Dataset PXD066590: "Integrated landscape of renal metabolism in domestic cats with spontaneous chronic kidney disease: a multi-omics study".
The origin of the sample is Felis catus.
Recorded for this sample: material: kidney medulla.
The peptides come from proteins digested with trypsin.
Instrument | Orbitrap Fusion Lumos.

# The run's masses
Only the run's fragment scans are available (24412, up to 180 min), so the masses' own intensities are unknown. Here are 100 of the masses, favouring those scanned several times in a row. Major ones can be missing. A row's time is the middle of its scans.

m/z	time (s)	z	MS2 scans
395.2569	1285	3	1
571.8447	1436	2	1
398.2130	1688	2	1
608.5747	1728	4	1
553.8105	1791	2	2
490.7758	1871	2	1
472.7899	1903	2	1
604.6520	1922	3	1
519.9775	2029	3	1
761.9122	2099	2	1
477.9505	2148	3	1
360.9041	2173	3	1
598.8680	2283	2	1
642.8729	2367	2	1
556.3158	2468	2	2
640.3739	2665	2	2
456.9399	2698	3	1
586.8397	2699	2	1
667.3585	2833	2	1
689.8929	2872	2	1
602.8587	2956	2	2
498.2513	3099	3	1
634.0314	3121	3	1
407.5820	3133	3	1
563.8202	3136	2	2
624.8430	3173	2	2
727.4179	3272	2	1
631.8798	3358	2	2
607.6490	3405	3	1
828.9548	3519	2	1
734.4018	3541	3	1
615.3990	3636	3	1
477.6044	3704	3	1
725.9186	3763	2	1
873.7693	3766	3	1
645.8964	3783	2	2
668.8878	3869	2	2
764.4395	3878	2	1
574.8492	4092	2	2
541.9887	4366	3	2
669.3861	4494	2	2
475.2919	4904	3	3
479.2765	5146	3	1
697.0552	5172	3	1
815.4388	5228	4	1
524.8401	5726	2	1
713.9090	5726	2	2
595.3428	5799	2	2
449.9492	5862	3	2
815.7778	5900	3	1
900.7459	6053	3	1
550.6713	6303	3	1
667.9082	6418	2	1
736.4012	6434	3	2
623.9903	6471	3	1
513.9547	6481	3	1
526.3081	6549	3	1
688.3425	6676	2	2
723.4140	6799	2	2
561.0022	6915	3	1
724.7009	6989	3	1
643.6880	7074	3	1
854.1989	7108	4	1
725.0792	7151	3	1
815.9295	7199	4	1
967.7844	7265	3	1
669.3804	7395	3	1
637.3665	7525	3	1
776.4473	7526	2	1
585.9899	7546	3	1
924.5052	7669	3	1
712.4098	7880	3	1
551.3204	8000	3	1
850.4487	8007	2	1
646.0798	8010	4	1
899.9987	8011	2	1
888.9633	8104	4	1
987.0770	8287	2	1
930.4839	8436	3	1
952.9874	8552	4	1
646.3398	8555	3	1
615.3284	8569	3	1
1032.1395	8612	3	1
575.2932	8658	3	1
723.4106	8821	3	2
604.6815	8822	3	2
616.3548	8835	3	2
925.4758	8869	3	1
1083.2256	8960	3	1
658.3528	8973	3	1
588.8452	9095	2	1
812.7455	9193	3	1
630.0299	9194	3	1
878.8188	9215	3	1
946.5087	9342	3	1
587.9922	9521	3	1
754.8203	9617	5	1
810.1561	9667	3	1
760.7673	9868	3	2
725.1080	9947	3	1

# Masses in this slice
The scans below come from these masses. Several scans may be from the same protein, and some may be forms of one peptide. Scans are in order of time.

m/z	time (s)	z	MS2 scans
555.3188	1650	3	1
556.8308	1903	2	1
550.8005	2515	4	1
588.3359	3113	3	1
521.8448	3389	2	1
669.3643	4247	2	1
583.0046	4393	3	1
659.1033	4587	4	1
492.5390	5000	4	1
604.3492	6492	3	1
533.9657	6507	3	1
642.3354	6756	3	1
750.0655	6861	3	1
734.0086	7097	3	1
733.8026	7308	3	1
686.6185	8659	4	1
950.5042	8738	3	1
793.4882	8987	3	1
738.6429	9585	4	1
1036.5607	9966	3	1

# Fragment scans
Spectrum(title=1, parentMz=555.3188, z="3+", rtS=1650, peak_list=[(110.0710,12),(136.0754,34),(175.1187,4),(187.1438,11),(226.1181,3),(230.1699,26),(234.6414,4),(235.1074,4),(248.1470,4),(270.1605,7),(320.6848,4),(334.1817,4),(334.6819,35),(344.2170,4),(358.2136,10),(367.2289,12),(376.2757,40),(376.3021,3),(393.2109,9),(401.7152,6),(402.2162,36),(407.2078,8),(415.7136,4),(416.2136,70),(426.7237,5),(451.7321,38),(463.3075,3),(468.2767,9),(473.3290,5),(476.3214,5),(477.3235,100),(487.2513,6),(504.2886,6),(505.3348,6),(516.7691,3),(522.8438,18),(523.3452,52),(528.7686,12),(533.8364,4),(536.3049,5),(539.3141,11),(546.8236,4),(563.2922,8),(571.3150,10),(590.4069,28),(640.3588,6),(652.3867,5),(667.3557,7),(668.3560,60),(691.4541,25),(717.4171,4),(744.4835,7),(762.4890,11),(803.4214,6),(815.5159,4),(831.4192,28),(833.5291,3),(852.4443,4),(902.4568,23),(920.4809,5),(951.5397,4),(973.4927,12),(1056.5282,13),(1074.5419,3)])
Peak annotations: 110.0710: imm(H) | 136.0754: imm(Y) | 230.1699: whole tag | 234.6414: b2^2 | 235.1074: int YA | 270.1605: b3^2 | 334.6819: b4^2 | 367.2289: b1 | 376.2757: y1 | 407.2078: b5-18^2 | 416.2136: b5^2 | 451.7321: b6^2 | 468.2767: b2 | 477.3235: y2 | 487.2513: b7^2 | 528.7686: b8-18^2 | 539.3141: b3 | 590.4069: y3 | 640.3588: y10-18^2 | 668.3560: b4 | 691.4541: y4 | 744.4835: y5-18 | 762.4890: y5 | 803.4214: a5 | 815.5159: y6-18 | 831.4192: b5 | 833.5291: y6 | 902.4568: b6 | 973.4927: b7 | 1056.5282: b8-18 | 1074.5419: b8
Assignment: (+229.16)-HTAEYAATITK(+229.16) (99%)

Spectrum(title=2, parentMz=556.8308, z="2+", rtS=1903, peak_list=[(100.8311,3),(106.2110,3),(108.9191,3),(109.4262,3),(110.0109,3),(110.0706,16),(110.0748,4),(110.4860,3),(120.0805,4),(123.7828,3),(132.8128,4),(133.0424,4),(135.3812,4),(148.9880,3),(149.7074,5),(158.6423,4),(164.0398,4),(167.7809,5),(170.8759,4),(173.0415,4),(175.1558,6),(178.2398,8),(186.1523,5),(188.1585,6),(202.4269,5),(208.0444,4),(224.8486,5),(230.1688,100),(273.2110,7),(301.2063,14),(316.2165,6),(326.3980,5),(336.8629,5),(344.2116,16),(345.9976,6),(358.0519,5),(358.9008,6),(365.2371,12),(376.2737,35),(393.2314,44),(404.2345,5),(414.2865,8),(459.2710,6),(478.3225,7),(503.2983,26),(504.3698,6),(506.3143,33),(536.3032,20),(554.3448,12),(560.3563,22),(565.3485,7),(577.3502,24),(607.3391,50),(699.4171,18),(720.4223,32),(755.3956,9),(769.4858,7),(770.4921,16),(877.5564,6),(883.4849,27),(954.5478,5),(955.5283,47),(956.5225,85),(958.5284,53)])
Peak annotations: 120.0805: imm(F) | 230.1688: whole tag | 365.2371: a1 | 393.2314: b1 | 478.3225: a2 | 506.3143: b2 | 607.3391: y5 | 720.4223: y6
Assignment: (+229.16)-YLQSLLF (20%); else (+229.16)-YLQSIIF (20%); else (+229.16)-YIQSLLF (20%)
I/L variants: identical fragment masses.

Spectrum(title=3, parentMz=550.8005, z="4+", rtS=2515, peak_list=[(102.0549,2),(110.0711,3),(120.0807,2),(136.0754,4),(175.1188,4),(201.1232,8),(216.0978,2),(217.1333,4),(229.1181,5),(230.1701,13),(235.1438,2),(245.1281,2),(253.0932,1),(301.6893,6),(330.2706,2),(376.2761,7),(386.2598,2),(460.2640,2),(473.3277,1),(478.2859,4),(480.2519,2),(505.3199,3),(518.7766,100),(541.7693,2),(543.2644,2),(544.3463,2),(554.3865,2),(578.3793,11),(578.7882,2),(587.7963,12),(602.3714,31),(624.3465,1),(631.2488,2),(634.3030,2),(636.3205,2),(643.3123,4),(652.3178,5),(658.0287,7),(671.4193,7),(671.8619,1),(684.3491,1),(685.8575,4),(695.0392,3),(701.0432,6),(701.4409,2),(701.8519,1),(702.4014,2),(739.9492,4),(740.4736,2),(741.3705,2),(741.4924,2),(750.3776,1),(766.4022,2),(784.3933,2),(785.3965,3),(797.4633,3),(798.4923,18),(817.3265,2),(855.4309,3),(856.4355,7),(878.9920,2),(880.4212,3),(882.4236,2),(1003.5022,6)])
Peak annotations: 102.0549: imm(E) | 110.0711: imm(H) | 136.0754: imm(Y) | 201.1232: a2 | 229.1181: b2 | 230.1701: whole tag | 301.6893: y3^2 | 376.2761: y1 | 505.3199: y2 | 554.3865: int K(+229.16)PV | 578.3793: y6^2 | 602.3714: y3 | 624.3465: y11^3 | 658.0287: y12^3 | 671.4193: y7^2 | 701.0432: y13^3 | 701.4409: y4 | 701.8519: b9^2 | 739.9492: y8^2 | 741.3705: b10-18^2 | 750.3776: b10^2 | 797.4633: y9^2 | 798.4923: y5 | 878.9920: y10^2
Assignment: VETNYDHWK(+229.16)PVPEK(+229.16) (99%)

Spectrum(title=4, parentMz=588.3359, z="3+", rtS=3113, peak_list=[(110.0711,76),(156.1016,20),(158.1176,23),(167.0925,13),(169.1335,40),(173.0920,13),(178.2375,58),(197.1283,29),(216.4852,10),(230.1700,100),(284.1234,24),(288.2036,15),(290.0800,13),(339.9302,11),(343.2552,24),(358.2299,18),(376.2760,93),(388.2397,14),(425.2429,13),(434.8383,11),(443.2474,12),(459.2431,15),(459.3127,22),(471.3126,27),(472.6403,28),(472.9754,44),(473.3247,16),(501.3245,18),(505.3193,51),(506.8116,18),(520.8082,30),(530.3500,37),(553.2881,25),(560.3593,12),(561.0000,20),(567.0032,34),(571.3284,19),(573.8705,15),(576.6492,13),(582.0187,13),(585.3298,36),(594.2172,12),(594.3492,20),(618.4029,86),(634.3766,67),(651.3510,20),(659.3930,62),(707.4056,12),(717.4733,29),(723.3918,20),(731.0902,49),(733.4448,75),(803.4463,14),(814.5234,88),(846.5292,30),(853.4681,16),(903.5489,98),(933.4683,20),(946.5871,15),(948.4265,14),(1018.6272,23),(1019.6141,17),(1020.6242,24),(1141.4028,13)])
Peak annotations: 110.0711: imm(H) | 230.1700: whole tag | 358.2299: b1 | 376.2760: y1 | 459.2431: y6^2 | 459.3127: y2-64 | 471.3126: b2 | 520.8082: b7^2 | 530.3500: y3-64 | 567.0032: precursor-64^3 | 585.3298: b8^2 | 594.3492: y3 | 634.3766: b3 | 659.3930: y4-64 | 723.3918: y4 | 733.4448: b4 | 846.5292: b5 | 853.4681: y6-64 | 903.5489: b6
Assignment: (+229.16)-QLYVLGHEAM(+15.99)K(+229.16) (99%)

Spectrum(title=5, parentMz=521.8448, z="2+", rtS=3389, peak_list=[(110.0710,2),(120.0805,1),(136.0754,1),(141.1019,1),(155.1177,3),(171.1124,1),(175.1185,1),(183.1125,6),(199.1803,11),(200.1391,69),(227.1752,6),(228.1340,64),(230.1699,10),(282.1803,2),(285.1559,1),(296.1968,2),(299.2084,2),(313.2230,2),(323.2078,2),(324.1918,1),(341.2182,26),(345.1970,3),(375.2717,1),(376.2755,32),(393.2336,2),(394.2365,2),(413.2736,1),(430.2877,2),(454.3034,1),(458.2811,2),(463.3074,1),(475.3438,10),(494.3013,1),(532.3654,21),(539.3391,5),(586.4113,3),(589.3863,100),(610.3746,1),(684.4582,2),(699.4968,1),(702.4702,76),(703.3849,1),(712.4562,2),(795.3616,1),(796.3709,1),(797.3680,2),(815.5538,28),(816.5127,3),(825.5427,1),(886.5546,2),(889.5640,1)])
Peak annotations: 171.1124: int LG | 199.1803: int II-28 | 200.1391: a2 | 227.1752: int II | 228.1340: b2 | 230.1699: whole tag | 313.2230: a3 | 323.2078: b3-18 | 324.1918: b3-17 | 341.2182: b3 | 376.2755: y1 | 454.3034: b4 | 475.3438: y2 | 494.3013: b5-17 | 532.3654: y3 | 589.3863: y4 | 702.4702: y5 | 815.5538: y6
Assignment: NIILGGVK(+229.16) (99%)

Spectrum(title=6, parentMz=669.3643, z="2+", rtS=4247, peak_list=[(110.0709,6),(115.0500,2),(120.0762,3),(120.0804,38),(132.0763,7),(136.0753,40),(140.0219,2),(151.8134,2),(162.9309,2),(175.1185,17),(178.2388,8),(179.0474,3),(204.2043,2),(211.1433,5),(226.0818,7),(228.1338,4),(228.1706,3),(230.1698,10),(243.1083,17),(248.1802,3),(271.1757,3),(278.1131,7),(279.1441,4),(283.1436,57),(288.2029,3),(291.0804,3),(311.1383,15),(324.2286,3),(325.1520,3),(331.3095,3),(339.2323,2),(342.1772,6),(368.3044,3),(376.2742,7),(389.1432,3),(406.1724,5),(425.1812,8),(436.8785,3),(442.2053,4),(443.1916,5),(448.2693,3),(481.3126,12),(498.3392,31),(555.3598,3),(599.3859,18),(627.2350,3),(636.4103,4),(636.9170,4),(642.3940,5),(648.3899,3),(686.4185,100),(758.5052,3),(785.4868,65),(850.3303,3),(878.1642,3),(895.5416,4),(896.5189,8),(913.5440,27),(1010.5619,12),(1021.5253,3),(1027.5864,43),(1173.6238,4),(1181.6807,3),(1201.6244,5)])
Peak annotations: none made
Assignment: unidentified

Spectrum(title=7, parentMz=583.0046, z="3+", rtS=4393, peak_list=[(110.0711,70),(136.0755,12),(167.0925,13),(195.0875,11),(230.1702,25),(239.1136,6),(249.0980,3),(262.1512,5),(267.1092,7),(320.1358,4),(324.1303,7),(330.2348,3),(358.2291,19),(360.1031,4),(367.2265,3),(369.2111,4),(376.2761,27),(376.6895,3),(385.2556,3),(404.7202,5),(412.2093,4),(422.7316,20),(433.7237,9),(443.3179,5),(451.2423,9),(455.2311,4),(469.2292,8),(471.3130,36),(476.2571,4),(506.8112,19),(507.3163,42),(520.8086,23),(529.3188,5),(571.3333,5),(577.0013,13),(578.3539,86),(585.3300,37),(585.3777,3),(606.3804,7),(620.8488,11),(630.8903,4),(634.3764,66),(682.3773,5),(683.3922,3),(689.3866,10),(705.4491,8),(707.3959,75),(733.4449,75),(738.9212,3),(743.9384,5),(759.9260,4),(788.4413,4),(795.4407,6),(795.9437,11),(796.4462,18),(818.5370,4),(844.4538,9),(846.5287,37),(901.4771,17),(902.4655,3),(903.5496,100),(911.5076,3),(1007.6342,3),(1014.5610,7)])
Relative to scan 4, the neutral mass is about 15.99 Da lighter. Recurring here: that scan's b2, b3, b4, b5, b6, b7^2, b8^2 and y1. Shifted by that mass, divided by the ion's charge: that scan's y3 to 578.3539, y4 to 707.3959, y6^2 to 451.2423.
Peak annotations: 110.0711: imm(H) | 136.0755: imm(Y) | 167.0925: int GH-28 | 195.0875: int GH | 230.1702: whole tag | 239.1136: int HE-28 | 249.0980: int HE-18 | 267.1092: int HE | 324.1303: int GHE | 330.2348: a1 | 358.2291: b1 | 376.2761: y1 | 422.7316: y5^2 | 443.3179: a2 | 451.2423: y6^2 | 471.3130: b2 | 507.3163: y2 | 520.8086: b7^2 | 577.0013: precursor-18^3 | 578.3539: y3 | 585.3300: b8^2 | 606.3804: a3 | 620.8488: b9^2 | 634.3764: b3 | 689.3866: y4-18 | 705.4491: a4 | 707.3959: y4 | 733.4449: b4 | 818.5370: a5 | 844.4538: y5 | 846.5287: b5 | 901.4771: y6 | 903.5496: b6 | 1014.5610: y7
Assignment: (+229.16)-QLYVLGHEAMK(+229.16) (99%)

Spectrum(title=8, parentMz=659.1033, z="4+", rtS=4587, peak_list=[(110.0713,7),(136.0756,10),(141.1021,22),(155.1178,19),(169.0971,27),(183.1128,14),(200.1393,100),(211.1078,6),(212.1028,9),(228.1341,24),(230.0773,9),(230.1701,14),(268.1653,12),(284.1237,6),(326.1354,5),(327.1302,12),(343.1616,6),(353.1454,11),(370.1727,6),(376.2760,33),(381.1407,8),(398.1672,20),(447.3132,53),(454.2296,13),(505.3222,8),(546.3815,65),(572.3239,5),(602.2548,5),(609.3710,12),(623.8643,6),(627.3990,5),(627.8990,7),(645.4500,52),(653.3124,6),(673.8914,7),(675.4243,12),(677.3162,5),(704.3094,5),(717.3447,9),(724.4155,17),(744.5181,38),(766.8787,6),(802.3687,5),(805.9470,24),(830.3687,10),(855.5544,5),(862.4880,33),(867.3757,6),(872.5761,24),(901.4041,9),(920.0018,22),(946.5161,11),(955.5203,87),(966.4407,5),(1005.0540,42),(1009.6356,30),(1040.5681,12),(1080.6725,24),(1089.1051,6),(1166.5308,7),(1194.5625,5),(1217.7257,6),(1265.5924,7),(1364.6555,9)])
Peak annotations: 110.0713: imm(H) | 136.0756: imm(Y) | 141.1021: int PA-28 | 169.0971: int PA | 200.1393: a2 | 211.1078: b2-17 | 212.1028: int NP | 228.1341: b2 | 230.0773: int DN | 230.1701: whole tag | 268.1653: int PAV | 326.1354: b3-17 | 327.1302: int DNP | 343.1616: b3 | 376.2760: y1 | 398.1672: int DNPA | 447.3132: y2 | 454.2296: int PAVAD | 505.3222: y7^2 | 546.3815: y3 | 609.3710: y9^2 | 645.4500: y4 | 673.8914: y10^2 | 724.4155: y11^2 | 744.5181: y5 | 805.9470: y12^2 | 855.5544: y6-17 | 862.4880: y13^2 | 872.5761: y6 | 920.0018: y14^2 | 946.5161: y15-18^2 | 955.5203: y15^2 | 1005.0540: y16^2 | 1009.6356: y7 | 1040.5681: y17^2 | 1080.6725: y8 | 1089.1051: y18^2 | 1217.7257: y9
Assignment: NIDNPAVADIYTEHAHQVVVAK(+229.16) (99%)

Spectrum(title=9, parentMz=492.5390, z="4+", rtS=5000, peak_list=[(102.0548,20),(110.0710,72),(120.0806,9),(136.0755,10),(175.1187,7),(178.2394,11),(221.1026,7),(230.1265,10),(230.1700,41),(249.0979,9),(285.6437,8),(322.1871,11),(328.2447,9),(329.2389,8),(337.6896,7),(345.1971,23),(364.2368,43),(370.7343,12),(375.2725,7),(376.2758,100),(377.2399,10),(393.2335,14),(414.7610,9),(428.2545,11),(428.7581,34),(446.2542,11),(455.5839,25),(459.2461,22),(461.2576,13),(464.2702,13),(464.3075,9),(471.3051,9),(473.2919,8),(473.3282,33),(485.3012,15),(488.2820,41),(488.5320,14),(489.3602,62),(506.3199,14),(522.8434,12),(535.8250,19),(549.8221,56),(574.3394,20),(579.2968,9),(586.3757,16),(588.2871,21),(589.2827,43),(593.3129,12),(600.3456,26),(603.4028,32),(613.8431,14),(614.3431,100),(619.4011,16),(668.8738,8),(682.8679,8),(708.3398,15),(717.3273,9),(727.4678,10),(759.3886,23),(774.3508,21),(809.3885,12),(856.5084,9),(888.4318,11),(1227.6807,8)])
Peak annotations: 102.0548: imm(E) | 110.0710: imm(H) | 230.1700: whole tag | 364.2368: b4^2 | 370.7343: y4^2 | 376.2758: y1 | 428.7581: b5^2 | 455.5839: b9^3 | 485.3012: b6^2 | 488.2820: precursor-17^4 | 488.5320: precursor-17^4 iso1 | 489.3602: y2 | 549.8221: b7^2 | 586.3757: y3-17 | 603.4028: y3 | 614.3431: b8^2 | 682.8679: b9^2 | 727.4678: b4 | 856.5084: b5 | 1227.6807: b8
Assignment: (+229.16)-RILDEIEEHNIK(+229.16) (99%)

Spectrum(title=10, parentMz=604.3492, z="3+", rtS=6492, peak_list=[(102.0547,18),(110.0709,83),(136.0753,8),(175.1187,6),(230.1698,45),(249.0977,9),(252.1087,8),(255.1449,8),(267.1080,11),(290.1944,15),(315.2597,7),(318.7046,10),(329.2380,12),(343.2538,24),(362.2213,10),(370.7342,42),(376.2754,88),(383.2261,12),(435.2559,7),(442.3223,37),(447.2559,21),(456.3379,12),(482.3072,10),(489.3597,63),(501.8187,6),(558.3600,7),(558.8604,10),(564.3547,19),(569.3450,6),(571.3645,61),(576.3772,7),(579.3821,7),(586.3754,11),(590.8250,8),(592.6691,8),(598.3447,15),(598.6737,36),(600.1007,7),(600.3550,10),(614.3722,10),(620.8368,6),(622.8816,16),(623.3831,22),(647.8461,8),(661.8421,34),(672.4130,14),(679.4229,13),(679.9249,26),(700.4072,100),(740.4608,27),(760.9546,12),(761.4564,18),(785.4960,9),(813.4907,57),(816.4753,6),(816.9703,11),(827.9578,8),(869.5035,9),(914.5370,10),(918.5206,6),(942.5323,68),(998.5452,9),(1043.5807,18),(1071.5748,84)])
Compared with scan 9, the neutral mass is about 156.10 Da lighter. Shared peaks include scan 9's y1, y2 and y4^2. Shifted by that mass: scan 9's b4 to 571.3645 (b3 here), b5 to 700.4072 (b4 here), b8 to 1071.5748 (b7 here).
Peak annotations: 102.0547: imm(E) | 110.0709: imm(H) | 230.1698: whole tag | 249.0977: int EH-18 | 252.1087: int HN | 267.1080: int EH | 315.2597: a1 | 343.2538: b1 | 362.2213: y4-17^2 | 370.7342: y4^2 | 376.2754: y1 | 435.2559: y5^2 | 456.3379: b2 | 489.3597: y2 | 571.3645: b3 | 586.3754: y3-17 | 598.3447: precursor-18^3 | 598.6737: precursor-17^3 | 620.8368: y8^2 | 661.8421: b9^2 | 672.4130: a4 | 700.4072: b4 | 740.4608: y4 | 785.4960: a5 | 813.4907: b5 | 869.5035: y5 | 914.5370: a6 | 942.5323: b6 | 998.5452: y6 | 1043.5807: a7 | 1071.5748: b7
Assignment: (+229.16)-ILDEIEEHNIK(+229.16) (99%)

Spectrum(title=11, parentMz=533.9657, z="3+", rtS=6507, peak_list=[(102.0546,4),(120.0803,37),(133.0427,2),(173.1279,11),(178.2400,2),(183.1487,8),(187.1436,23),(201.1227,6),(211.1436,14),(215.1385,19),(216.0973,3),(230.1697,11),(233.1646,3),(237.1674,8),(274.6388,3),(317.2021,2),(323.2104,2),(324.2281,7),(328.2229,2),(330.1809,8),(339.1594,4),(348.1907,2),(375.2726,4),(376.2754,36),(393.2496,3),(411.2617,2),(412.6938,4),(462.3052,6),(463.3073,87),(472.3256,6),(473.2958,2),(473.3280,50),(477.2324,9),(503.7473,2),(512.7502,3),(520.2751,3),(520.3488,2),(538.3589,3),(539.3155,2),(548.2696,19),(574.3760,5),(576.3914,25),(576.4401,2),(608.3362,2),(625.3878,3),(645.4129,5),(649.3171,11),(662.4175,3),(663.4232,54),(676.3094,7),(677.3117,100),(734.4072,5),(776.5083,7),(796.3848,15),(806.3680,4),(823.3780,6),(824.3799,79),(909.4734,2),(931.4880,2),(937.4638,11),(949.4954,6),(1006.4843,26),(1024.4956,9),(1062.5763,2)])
Peak annotations: 102.0546: imm(E) | 120.0803: imm(F) | 133.0427: imm(C(cam)) | 173.1279: int LS-28 | 201.1227: int LS | 230.1697: whole tag | 317.2021: b1 | 323.2104: y4-18^2 | 330.1809: int FLS-18 | 348.1907: int FLS | 376.2754: y1 | 463.3073: y2 | 477.2324: b2 | 520.2751: a3 | 548.2696: b3 | 576.3914: y3 | 645.4129: y4-18 | 649.3171: a4 | 663.4232: y4 | 677.3117: b4 | 776.5083: y5 | 796.3848: a5 | 806.3680: b5-18 | 824.3799: b5 | 909.4734: a6 | 937.4638: b6 | 1006.4843: b7-18 | 1024.4956: b7
Assignment: (+229.16)-SC(+57.02)AEFLSLSK(+229.16) (99%)

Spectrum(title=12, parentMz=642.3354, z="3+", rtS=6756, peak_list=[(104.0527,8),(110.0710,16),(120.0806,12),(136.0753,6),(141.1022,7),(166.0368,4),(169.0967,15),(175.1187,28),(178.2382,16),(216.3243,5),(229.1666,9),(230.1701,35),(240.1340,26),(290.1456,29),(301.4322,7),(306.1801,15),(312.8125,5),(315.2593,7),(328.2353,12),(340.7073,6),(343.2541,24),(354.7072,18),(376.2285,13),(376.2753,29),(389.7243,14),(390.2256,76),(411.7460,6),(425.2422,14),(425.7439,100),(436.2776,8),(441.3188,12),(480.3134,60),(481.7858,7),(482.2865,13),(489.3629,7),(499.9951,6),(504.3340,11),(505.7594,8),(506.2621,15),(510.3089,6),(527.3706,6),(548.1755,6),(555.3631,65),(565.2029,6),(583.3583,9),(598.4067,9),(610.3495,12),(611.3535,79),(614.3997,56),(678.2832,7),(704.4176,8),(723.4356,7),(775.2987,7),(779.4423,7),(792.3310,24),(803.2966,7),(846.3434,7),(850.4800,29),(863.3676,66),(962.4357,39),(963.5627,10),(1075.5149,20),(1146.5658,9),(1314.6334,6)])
Peak annotations: 104.0527: imm(M) | 110.0710: imm(H) | 141.1022: int PA-28 | 169.0967: int PA | 175.1187: y1 | 230.1701: whole tag | 240.1340: int PAA | 290.1456: y2 | 306.1801: b3^2 | 315.2593: a1 | 343.2541: b1 | 354.7072: b4^2 | 390.2256: b5^2 | 425.7439: b6^2 | 480.3134: b2 | 482.2865: b7^2 | 548.1755: y4-17 | 565.2029: y4 | 583.3583: a3 | 611.3535: b3 | 678.2832: y5 | 775.2987: y6-17 | 779.4423: b5 | 792.3310: y6 | 846.3434: y7-17 | 850.4800: b6 | 863.3676: y7 | 962.4357: y8 | 963.5627: b7 | 1075.5149: y9 | 1146.5658: y10
Assignment: (+229.16)-IHMPAALVANLC(+57.02)DDR (99%)

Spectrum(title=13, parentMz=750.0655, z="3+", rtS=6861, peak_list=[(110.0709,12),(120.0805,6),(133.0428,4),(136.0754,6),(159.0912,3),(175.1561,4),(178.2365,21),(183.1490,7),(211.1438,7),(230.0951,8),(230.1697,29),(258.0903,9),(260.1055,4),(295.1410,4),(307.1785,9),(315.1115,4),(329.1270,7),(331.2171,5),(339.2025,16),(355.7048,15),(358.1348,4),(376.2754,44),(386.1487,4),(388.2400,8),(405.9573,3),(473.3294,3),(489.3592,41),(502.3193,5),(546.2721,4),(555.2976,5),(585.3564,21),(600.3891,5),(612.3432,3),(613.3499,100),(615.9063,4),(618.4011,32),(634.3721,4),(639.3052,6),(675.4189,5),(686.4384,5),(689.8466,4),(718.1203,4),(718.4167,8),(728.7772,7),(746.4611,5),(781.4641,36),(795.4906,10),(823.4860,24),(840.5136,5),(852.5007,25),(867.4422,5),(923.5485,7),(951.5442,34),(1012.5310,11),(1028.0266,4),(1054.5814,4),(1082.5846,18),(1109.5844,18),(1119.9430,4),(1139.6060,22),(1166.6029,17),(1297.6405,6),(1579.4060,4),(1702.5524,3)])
Peak annotations: 133.0428: imm(C(cam)) | 136.0754: imm(Y) | 183.1490: int PL-28 | 211.1438: int PL | 230.0951: int PC(+57.02)-28 | 230.1697: whole tag | 258.0903: int PC(+57.02) | 260.1055: int QM | 315.1115: int GPC(+57.02) | 329.1270: int PC(+57.02)A | 331.2171: b1 | 339.2025: int QPL | 376.2754: y1 | 386.1487: int GPC(+57.02)A | 388.2400: b2 | 489.3592: y2 | 555.2976: y7^2 | 585.3564: a4 | 600.3891: y3-18 | 613.3499: b4 | 618.4011: y3 | 781.4641: y4 | 795.4906: a6 | 823.4860: b6 | 852.5007: y5 | 923.5485: a7 | 951.5442: b7 | 1012.5310: y6 | 1082.5846: b8 | 1109.5844: y7 | 1139.6060: b9 | 1166.6029: y8 | 1297.6405: y9
Assignment: (+229.16)-TGPQPLQMGPC(+57.02)AYEIK(+229.16) (99%)

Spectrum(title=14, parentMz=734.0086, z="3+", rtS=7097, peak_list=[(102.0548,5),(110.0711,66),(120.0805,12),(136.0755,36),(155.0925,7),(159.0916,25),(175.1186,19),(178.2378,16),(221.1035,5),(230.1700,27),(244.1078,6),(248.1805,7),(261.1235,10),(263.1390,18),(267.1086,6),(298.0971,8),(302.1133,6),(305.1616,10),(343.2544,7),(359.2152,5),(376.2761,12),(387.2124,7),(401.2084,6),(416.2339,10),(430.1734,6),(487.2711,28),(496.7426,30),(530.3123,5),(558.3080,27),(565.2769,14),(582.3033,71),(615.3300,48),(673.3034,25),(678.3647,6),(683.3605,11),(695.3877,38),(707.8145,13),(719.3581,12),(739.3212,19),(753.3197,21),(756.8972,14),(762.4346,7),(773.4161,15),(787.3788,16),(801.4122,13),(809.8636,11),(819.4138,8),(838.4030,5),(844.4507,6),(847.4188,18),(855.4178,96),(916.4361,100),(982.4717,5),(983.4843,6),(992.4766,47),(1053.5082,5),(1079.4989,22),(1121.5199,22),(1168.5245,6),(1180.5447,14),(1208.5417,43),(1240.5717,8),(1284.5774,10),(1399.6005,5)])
Peak annotations: 102.0548: imm(E) | 110.0711: imm(H) | 120.0805: imm(F) | 136.0755: imm(Y) | 159.0916: imm(W) | 175.1186: y1 | 230.1700: whole tag | 244.1078: int GW | 261.1235: int PY | 267.1086: int EH | 298.0971: int HC(+57.02) | 302.1133: int WD | 305.1616: y2-17 | 359.2152: b1 | 416.2339: b2 | 430.1734: int YEH | 487.2711: b3 | 496.7426: y7^2 | 530.3123: a4 | 558.3080: b4 | 565.2769: y4-17 | 582.3033: y4 | 615.3300: b5 | 673.3034: b10^2 | 678.3647: y5-17 | 695.3877: y5 | 753.3197: b11^2 | 773.4161: a6 | 801.4122: b6 | 809.8636: b12^2 | 855.4178: y6 | 916.4361: b7 | 992.4766: y7 | 1079.4989: b8 | 1121.5199: y8 | 1180.5447: a9 | 1208.5417: b9 | 1284.5774: y9 | 1399.6005: y10
Assignment: (+229.16)-EGAAGWDYEHC(+57.02)LPYFR (99%)

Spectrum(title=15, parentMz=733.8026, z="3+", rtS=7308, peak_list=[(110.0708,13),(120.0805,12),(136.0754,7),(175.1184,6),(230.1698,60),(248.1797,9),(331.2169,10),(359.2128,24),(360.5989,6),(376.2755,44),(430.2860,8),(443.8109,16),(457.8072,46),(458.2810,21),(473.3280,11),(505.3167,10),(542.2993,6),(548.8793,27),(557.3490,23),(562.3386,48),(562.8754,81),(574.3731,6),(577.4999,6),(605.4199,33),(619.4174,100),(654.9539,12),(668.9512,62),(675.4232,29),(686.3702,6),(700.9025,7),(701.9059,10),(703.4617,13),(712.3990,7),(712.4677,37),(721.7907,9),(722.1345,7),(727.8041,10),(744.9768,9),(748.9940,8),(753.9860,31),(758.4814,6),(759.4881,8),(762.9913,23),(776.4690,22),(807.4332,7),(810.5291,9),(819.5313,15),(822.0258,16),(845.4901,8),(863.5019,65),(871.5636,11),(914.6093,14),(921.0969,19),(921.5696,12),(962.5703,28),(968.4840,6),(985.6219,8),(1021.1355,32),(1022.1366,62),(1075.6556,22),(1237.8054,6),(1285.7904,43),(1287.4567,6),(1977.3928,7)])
Peak annotations: 230.1698: whole tag | 331.2169: a1 | 359.2128: b1 | 376.2755: y1 | 430.2860: a2 | 457.8072: b4^2 | 458.2810: b2 | 505.3167: y2 | 557.3490: b3 | 562.3386: y3 | 562.8754: b6^2 | 619.4174: b7^2 | 668.9512: b8^2 | 675.4232: y4 | 703.4617: b9-18^2 | 712.4677: b9^2 | 727.8041: precursor-18^3 | 753.9860: b10-18^2 | 762.9913: b10^2 | 776.4690: y5 | 810.5291: b11-18^2 | 819.5313: b11^2 | 822.0258: y11^2 | 845.4901: y6-18 | 863.5019: y6 | 871.5636: y12^2 | 914.6093: b4 | 921.0969: y13^2 | 962.5703: y7 | 1075.6556: y8 | 1285.7904: y10
Assignment: (+229.16)-EVVK(+229.16)PLLVSTLGEK(+229.16) (99%)

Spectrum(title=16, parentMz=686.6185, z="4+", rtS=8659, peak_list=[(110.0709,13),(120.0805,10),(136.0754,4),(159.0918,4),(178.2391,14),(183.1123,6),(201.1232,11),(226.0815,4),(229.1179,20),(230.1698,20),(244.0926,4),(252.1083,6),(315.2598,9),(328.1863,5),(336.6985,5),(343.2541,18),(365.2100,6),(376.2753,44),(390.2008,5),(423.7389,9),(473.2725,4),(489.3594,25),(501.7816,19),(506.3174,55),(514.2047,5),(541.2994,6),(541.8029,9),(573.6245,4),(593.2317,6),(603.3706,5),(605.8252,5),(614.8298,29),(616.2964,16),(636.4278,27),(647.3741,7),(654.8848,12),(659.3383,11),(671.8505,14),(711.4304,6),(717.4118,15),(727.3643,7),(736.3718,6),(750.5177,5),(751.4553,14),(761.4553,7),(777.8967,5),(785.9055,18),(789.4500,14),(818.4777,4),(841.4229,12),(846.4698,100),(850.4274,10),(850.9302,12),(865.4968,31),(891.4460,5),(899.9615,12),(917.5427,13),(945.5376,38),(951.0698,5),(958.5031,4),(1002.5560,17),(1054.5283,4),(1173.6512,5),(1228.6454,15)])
Peak annotations: 110.0709: imm(H) | 120.0805: imm(F) | 136.0754: imm(Y) | 159.0918: imm(W) | 201.1232: int VE-28 | 226.0815: int EN-18 | 229.1179: int VE | 230.1698: whole tag | 244.0926: int EN | 252.1083: int HN | 315.2598: a1 | 328.1863: int VVE | 343.2541: b1 | 376.2753: y1 | 489.3594: y2 | 501.7816: y6^2 | 506.3174: b2 | 514.2047: int HNDF | 593.2317: int PEHND | 603.3706: b3 | 605.8252: y8-18^2 | 614.8298: y8^2 | 636.4278: y3 | 671.8505: y9^2 | 727.3643: y10-18^2 | 736.3718: y10^2 | 751.4553: y4 | 761.4553: a4 | 785.9055: y11^2 | 789.4500: b4 | 818.4777: a5 | 841.4229: y12-18^2 | 846.4698: b5 | 850.4274: y12^2 | 850.9302: y12^2 iso1 | 865.4968: y5 | 891.4460: y13-17^2 | 899.9615: y13^2 | 917.5427: a6 | 945.5376: b6 | 1002.5560: y6 | 1173.6512: b8 | 1228.6454: y8
Assignment: (+229.16)-LYPWGVVEVENPEHNDFLK(+229.16) (99%)

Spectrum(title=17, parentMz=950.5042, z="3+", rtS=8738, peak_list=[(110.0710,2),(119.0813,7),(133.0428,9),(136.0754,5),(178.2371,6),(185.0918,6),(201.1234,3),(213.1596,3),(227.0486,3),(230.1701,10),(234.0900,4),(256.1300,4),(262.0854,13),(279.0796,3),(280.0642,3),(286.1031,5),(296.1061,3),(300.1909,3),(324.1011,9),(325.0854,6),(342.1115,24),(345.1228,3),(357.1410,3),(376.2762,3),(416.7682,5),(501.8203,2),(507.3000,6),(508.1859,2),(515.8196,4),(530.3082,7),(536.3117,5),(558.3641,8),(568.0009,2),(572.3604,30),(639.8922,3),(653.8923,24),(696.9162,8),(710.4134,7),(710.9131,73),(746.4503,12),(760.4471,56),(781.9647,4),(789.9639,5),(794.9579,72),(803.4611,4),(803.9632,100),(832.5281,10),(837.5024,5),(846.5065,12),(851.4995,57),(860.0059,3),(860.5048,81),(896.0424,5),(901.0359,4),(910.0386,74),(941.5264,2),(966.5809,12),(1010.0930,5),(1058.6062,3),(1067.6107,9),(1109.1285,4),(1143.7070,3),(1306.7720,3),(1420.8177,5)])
Peak annotations: 133.0428: imm(C(cam)) | 136.0754: imm(Y) | 201.1234: int SL | 213.1596: int LV | 230.1701: whole tag | 234.0900: int TC(+57.02)-28 | 262.0854: int TC(+57.02) | 300.1909: int VSL | 324.1011: y2-18 | 342.1115: y2 | 416.7682: b4^2 | 507.3000: b6-17^2 | 515.8196: b6^2 | 572.3604: b7^2 | 653.8923: b8^2 | 710.9131: b9^2 | 760.4471: b10^2 | 794.9579: b11-18^2 | 803.9632: b11^2 | 832.5281: b4 | 851.4995: b12-18^2 | 860.5048: b12^2 | 901.0359: b13-18^2 | 910.0386: b13^2 | 966.5809: b14^2 | 1010.0930: b15^2 | 1058.6062: b16-18^2 | 1067.6107: b16^2 | 1109.1285: b17-18^2 | 1143.7070: b7 | 1306.7720: b8 | 1420.8177: b9
Assignment: (+229.16)-STGK(+229.16)PTLYNVSLVLSDTATTC(+57.02)Y (99%)

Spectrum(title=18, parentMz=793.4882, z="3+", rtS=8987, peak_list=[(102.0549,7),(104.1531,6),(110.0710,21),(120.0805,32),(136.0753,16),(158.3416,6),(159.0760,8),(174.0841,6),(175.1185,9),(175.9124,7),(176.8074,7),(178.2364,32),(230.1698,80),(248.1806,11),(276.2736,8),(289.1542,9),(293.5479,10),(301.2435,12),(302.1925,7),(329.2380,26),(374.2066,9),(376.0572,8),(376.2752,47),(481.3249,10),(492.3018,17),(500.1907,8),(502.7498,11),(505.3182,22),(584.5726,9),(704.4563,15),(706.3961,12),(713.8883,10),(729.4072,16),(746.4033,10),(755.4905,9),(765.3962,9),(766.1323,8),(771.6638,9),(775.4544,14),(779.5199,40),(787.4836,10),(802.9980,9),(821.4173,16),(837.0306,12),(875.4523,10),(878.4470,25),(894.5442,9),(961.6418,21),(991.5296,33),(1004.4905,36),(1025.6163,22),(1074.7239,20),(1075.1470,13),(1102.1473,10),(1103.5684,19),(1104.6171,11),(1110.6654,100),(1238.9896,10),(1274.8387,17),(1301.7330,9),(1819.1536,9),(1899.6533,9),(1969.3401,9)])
Peak annotations: 102.0549: imm(E) | 136.0753: imm(Y) | 230.1698: whole tag | 301.2435: a1 | 329.2380: b1 | 376.2752: y1 | 481.3249: y4^2 | 492.3018: b2 | 505.3182: y2 | 706.3961: b4 | 779.5199: y10^2 | 787.4836: precursor-18^3 | 821.4173: b5 | 837.0306: y11^2 | 878.4470: b6 | 894.5442: y12^2 | 961.6418: y4 | 991.5296: b7 | 1025.6163: y14^2 | 1074.7239: y5 | 1104.6171: b8 | 1274.8387: y7
Assignment: (+229.16)-VYVDDGLISLLVK(+229.16)EK(+229.16) (99%)

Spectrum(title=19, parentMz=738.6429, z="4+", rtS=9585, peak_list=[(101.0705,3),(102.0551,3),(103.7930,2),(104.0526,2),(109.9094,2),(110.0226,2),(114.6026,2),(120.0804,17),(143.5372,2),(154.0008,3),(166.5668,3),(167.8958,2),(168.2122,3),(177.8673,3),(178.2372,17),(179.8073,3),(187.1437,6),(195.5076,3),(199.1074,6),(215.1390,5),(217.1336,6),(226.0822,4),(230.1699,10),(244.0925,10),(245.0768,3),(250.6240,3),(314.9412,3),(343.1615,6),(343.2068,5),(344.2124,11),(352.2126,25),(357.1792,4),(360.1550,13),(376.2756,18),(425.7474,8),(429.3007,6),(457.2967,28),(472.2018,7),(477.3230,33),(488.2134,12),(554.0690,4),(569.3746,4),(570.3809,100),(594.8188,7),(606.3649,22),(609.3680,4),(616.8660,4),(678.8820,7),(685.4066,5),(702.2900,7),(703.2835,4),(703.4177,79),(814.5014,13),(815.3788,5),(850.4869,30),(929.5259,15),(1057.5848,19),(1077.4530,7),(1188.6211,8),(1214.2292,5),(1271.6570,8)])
Peak annotations: 101.0705: imm(Q) | 102.0551: imm(E) | 104.0526: imm(M) | 120.0804: imm(F) | 187.1437: int TI-28 | 215.1390: int TI | 230.1699: whole tag | 244.0925: int DQ | 245.0768: int ED | 343.1615: int DLN | 343.2068: y4-18^2 | 344.2124: b1 | 352.2126: y4^2 | 357.1792: int LNE | 360.1550: int PFD | 376.2756: y1 | 425.7474: y5^2 | 429.3007: a2 | 457.2967: b2 | 472.2018: int EDLN | 477.3230: y2 | 488.2134: int PFDQ | 570.3809: b3 | 606.3649: y3 | 685.4066: y4-18 | 703.4177: y4 | 814.5014: b5 | 850.4869: y5 | 929.5259: b6 | 1057.5848: b7 | 1188.6211: b8 | 1271.6570: b9-18
Assignment: (+229.16)-NIIPFDQMTIEDLNEVFPETK(+229.16) (99%)

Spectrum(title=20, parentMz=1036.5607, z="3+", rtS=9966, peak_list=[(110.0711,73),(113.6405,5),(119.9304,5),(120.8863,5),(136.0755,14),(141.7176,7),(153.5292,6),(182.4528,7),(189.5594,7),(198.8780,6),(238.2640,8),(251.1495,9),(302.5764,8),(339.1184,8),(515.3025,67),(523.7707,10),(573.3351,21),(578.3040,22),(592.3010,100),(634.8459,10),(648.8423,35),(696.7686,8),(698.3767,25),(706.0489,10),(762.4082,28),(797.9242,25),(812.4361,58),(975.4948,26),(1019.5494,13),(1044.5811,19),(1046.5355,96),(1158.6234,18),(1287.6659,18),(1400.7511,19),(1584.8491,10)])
Peak annotations: 110.0711: imm(H) | 136.0755: imm(Y) | 251.1495: int HL | 515.3025: b3 | 573.3351: y5 | 592.3010: b9^2 | 648.8423: b10^2 | 698.3767: b11^2 | 762.4082: b12^2 | 797.9242: b13^2 | 812.4361: b6 | 975.4948: b7 | 1044.5811: y9 | 1046.5355: b8 | 1158.6234: y10 | 1287.6659: y11 | 1400.7511: y12
Assignment: (+229.16)-LGDPAEYAHLVQAIIENPFINGEVIR (99%)

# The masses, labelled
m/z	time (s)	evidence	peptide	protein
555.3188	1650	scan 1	(+229.16)-HTAEYAATITK(+229.16)	ENPEP
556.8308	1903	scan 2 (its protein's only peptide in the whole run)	(+229.16)-YLQSLLF (only a guess)	ABCA10, if the peptide is right (rests on one peptide)
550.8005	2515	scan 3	VETNYDHWK(+229.16)PVPEK(+229.16)	NAAA
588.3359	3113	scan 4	(+229.16)-QLYVLGHEAM(+15.99)K(+229.16)	UBA1
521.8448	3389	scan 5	NIILGGVK(+229.16)	UBA1
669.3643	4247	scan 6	unlabelled	-
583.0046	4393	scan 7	(+229.16)-QLYVLGHEAMK(+229.16)	UBA1
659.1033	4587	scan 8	NIDNPAVADIYTEHAHQVVVAK(+229.16)	WDR1
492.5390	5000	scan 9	(+229.16)-RILDEIEEHNIK(+229.16)	SEPTIN2
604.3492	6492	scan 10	(+229.16)-ILDEIEEHNIK(+229.16)	SEPTIN2
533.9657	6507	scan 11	(+229.16)-SC(+57.02)AEFLSLSK(+229.16)	ATP5PD
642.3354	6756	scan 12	(+229.16)-IHMPAALVANLC(+57.02)DDR	CHDH
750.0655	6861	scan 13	(+229.16)-TGPQPLQMGPC(+57.02)AYEIK(+229.16)	CHCHD10
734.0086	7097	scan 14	(+229.16)-EGAAGWDYEHC(+57.02)LPYFR	CHDH
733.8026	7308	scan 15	(+229.16)-EVVK(+229.16)PLLVSTLGEK(+229.16)	MECP2
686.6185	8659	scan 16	(+229.16)-LYPWGVVEVENPEHNDFLK(+229.16)	SEPTIN2
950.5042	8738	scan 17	(+229.16)-STGK(+229.16)PTLYNVSLVLSDTATTC(+57.02)Y	Ig-like domain-containing protein (A0ABI7X151)
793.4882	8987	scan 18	(+229.16)-VYVDDGLISLLVK(+229.16)EK(+229.16)	PKM
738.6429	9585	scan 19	(+229.16)-NIIPFDQMTIEDLNEVFPETK(+229.16)	ATP5PD
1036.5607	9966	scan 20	(+229.16)-LGDPAEYAHLVQAIIENPFINGEVIR	HSD17B10

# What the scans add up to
- Scans 4, 5 and 7: 2 peptides of Ubiquitin-like modifier-activating enzyme 1 (UBA1, A0ABI7WAR7). These scans cover residues 72-82 and 104-111 of its 1072 residues.
- Scans 9, 10 and 16: 3 peptides of Septin (SEPTIN2, A0ABI7XG04). These scans cover residues 241-252 and 300-318 of its 404 residues.
- Scans 11 and 19: 2 peptides of ATP synthase peripheral stalk subunit d, mitochondrial (ATP5PD, A0ABI8AL43). These scans cover residues 130-139 and 154-174 of its 191 residues.
- Scans 12 and 14: 2 peptides of Choline dehydrogenase (CHDH, A0ABI7ZAN6). These scans cover residues 118-132 and 183-198 of its 624 residues.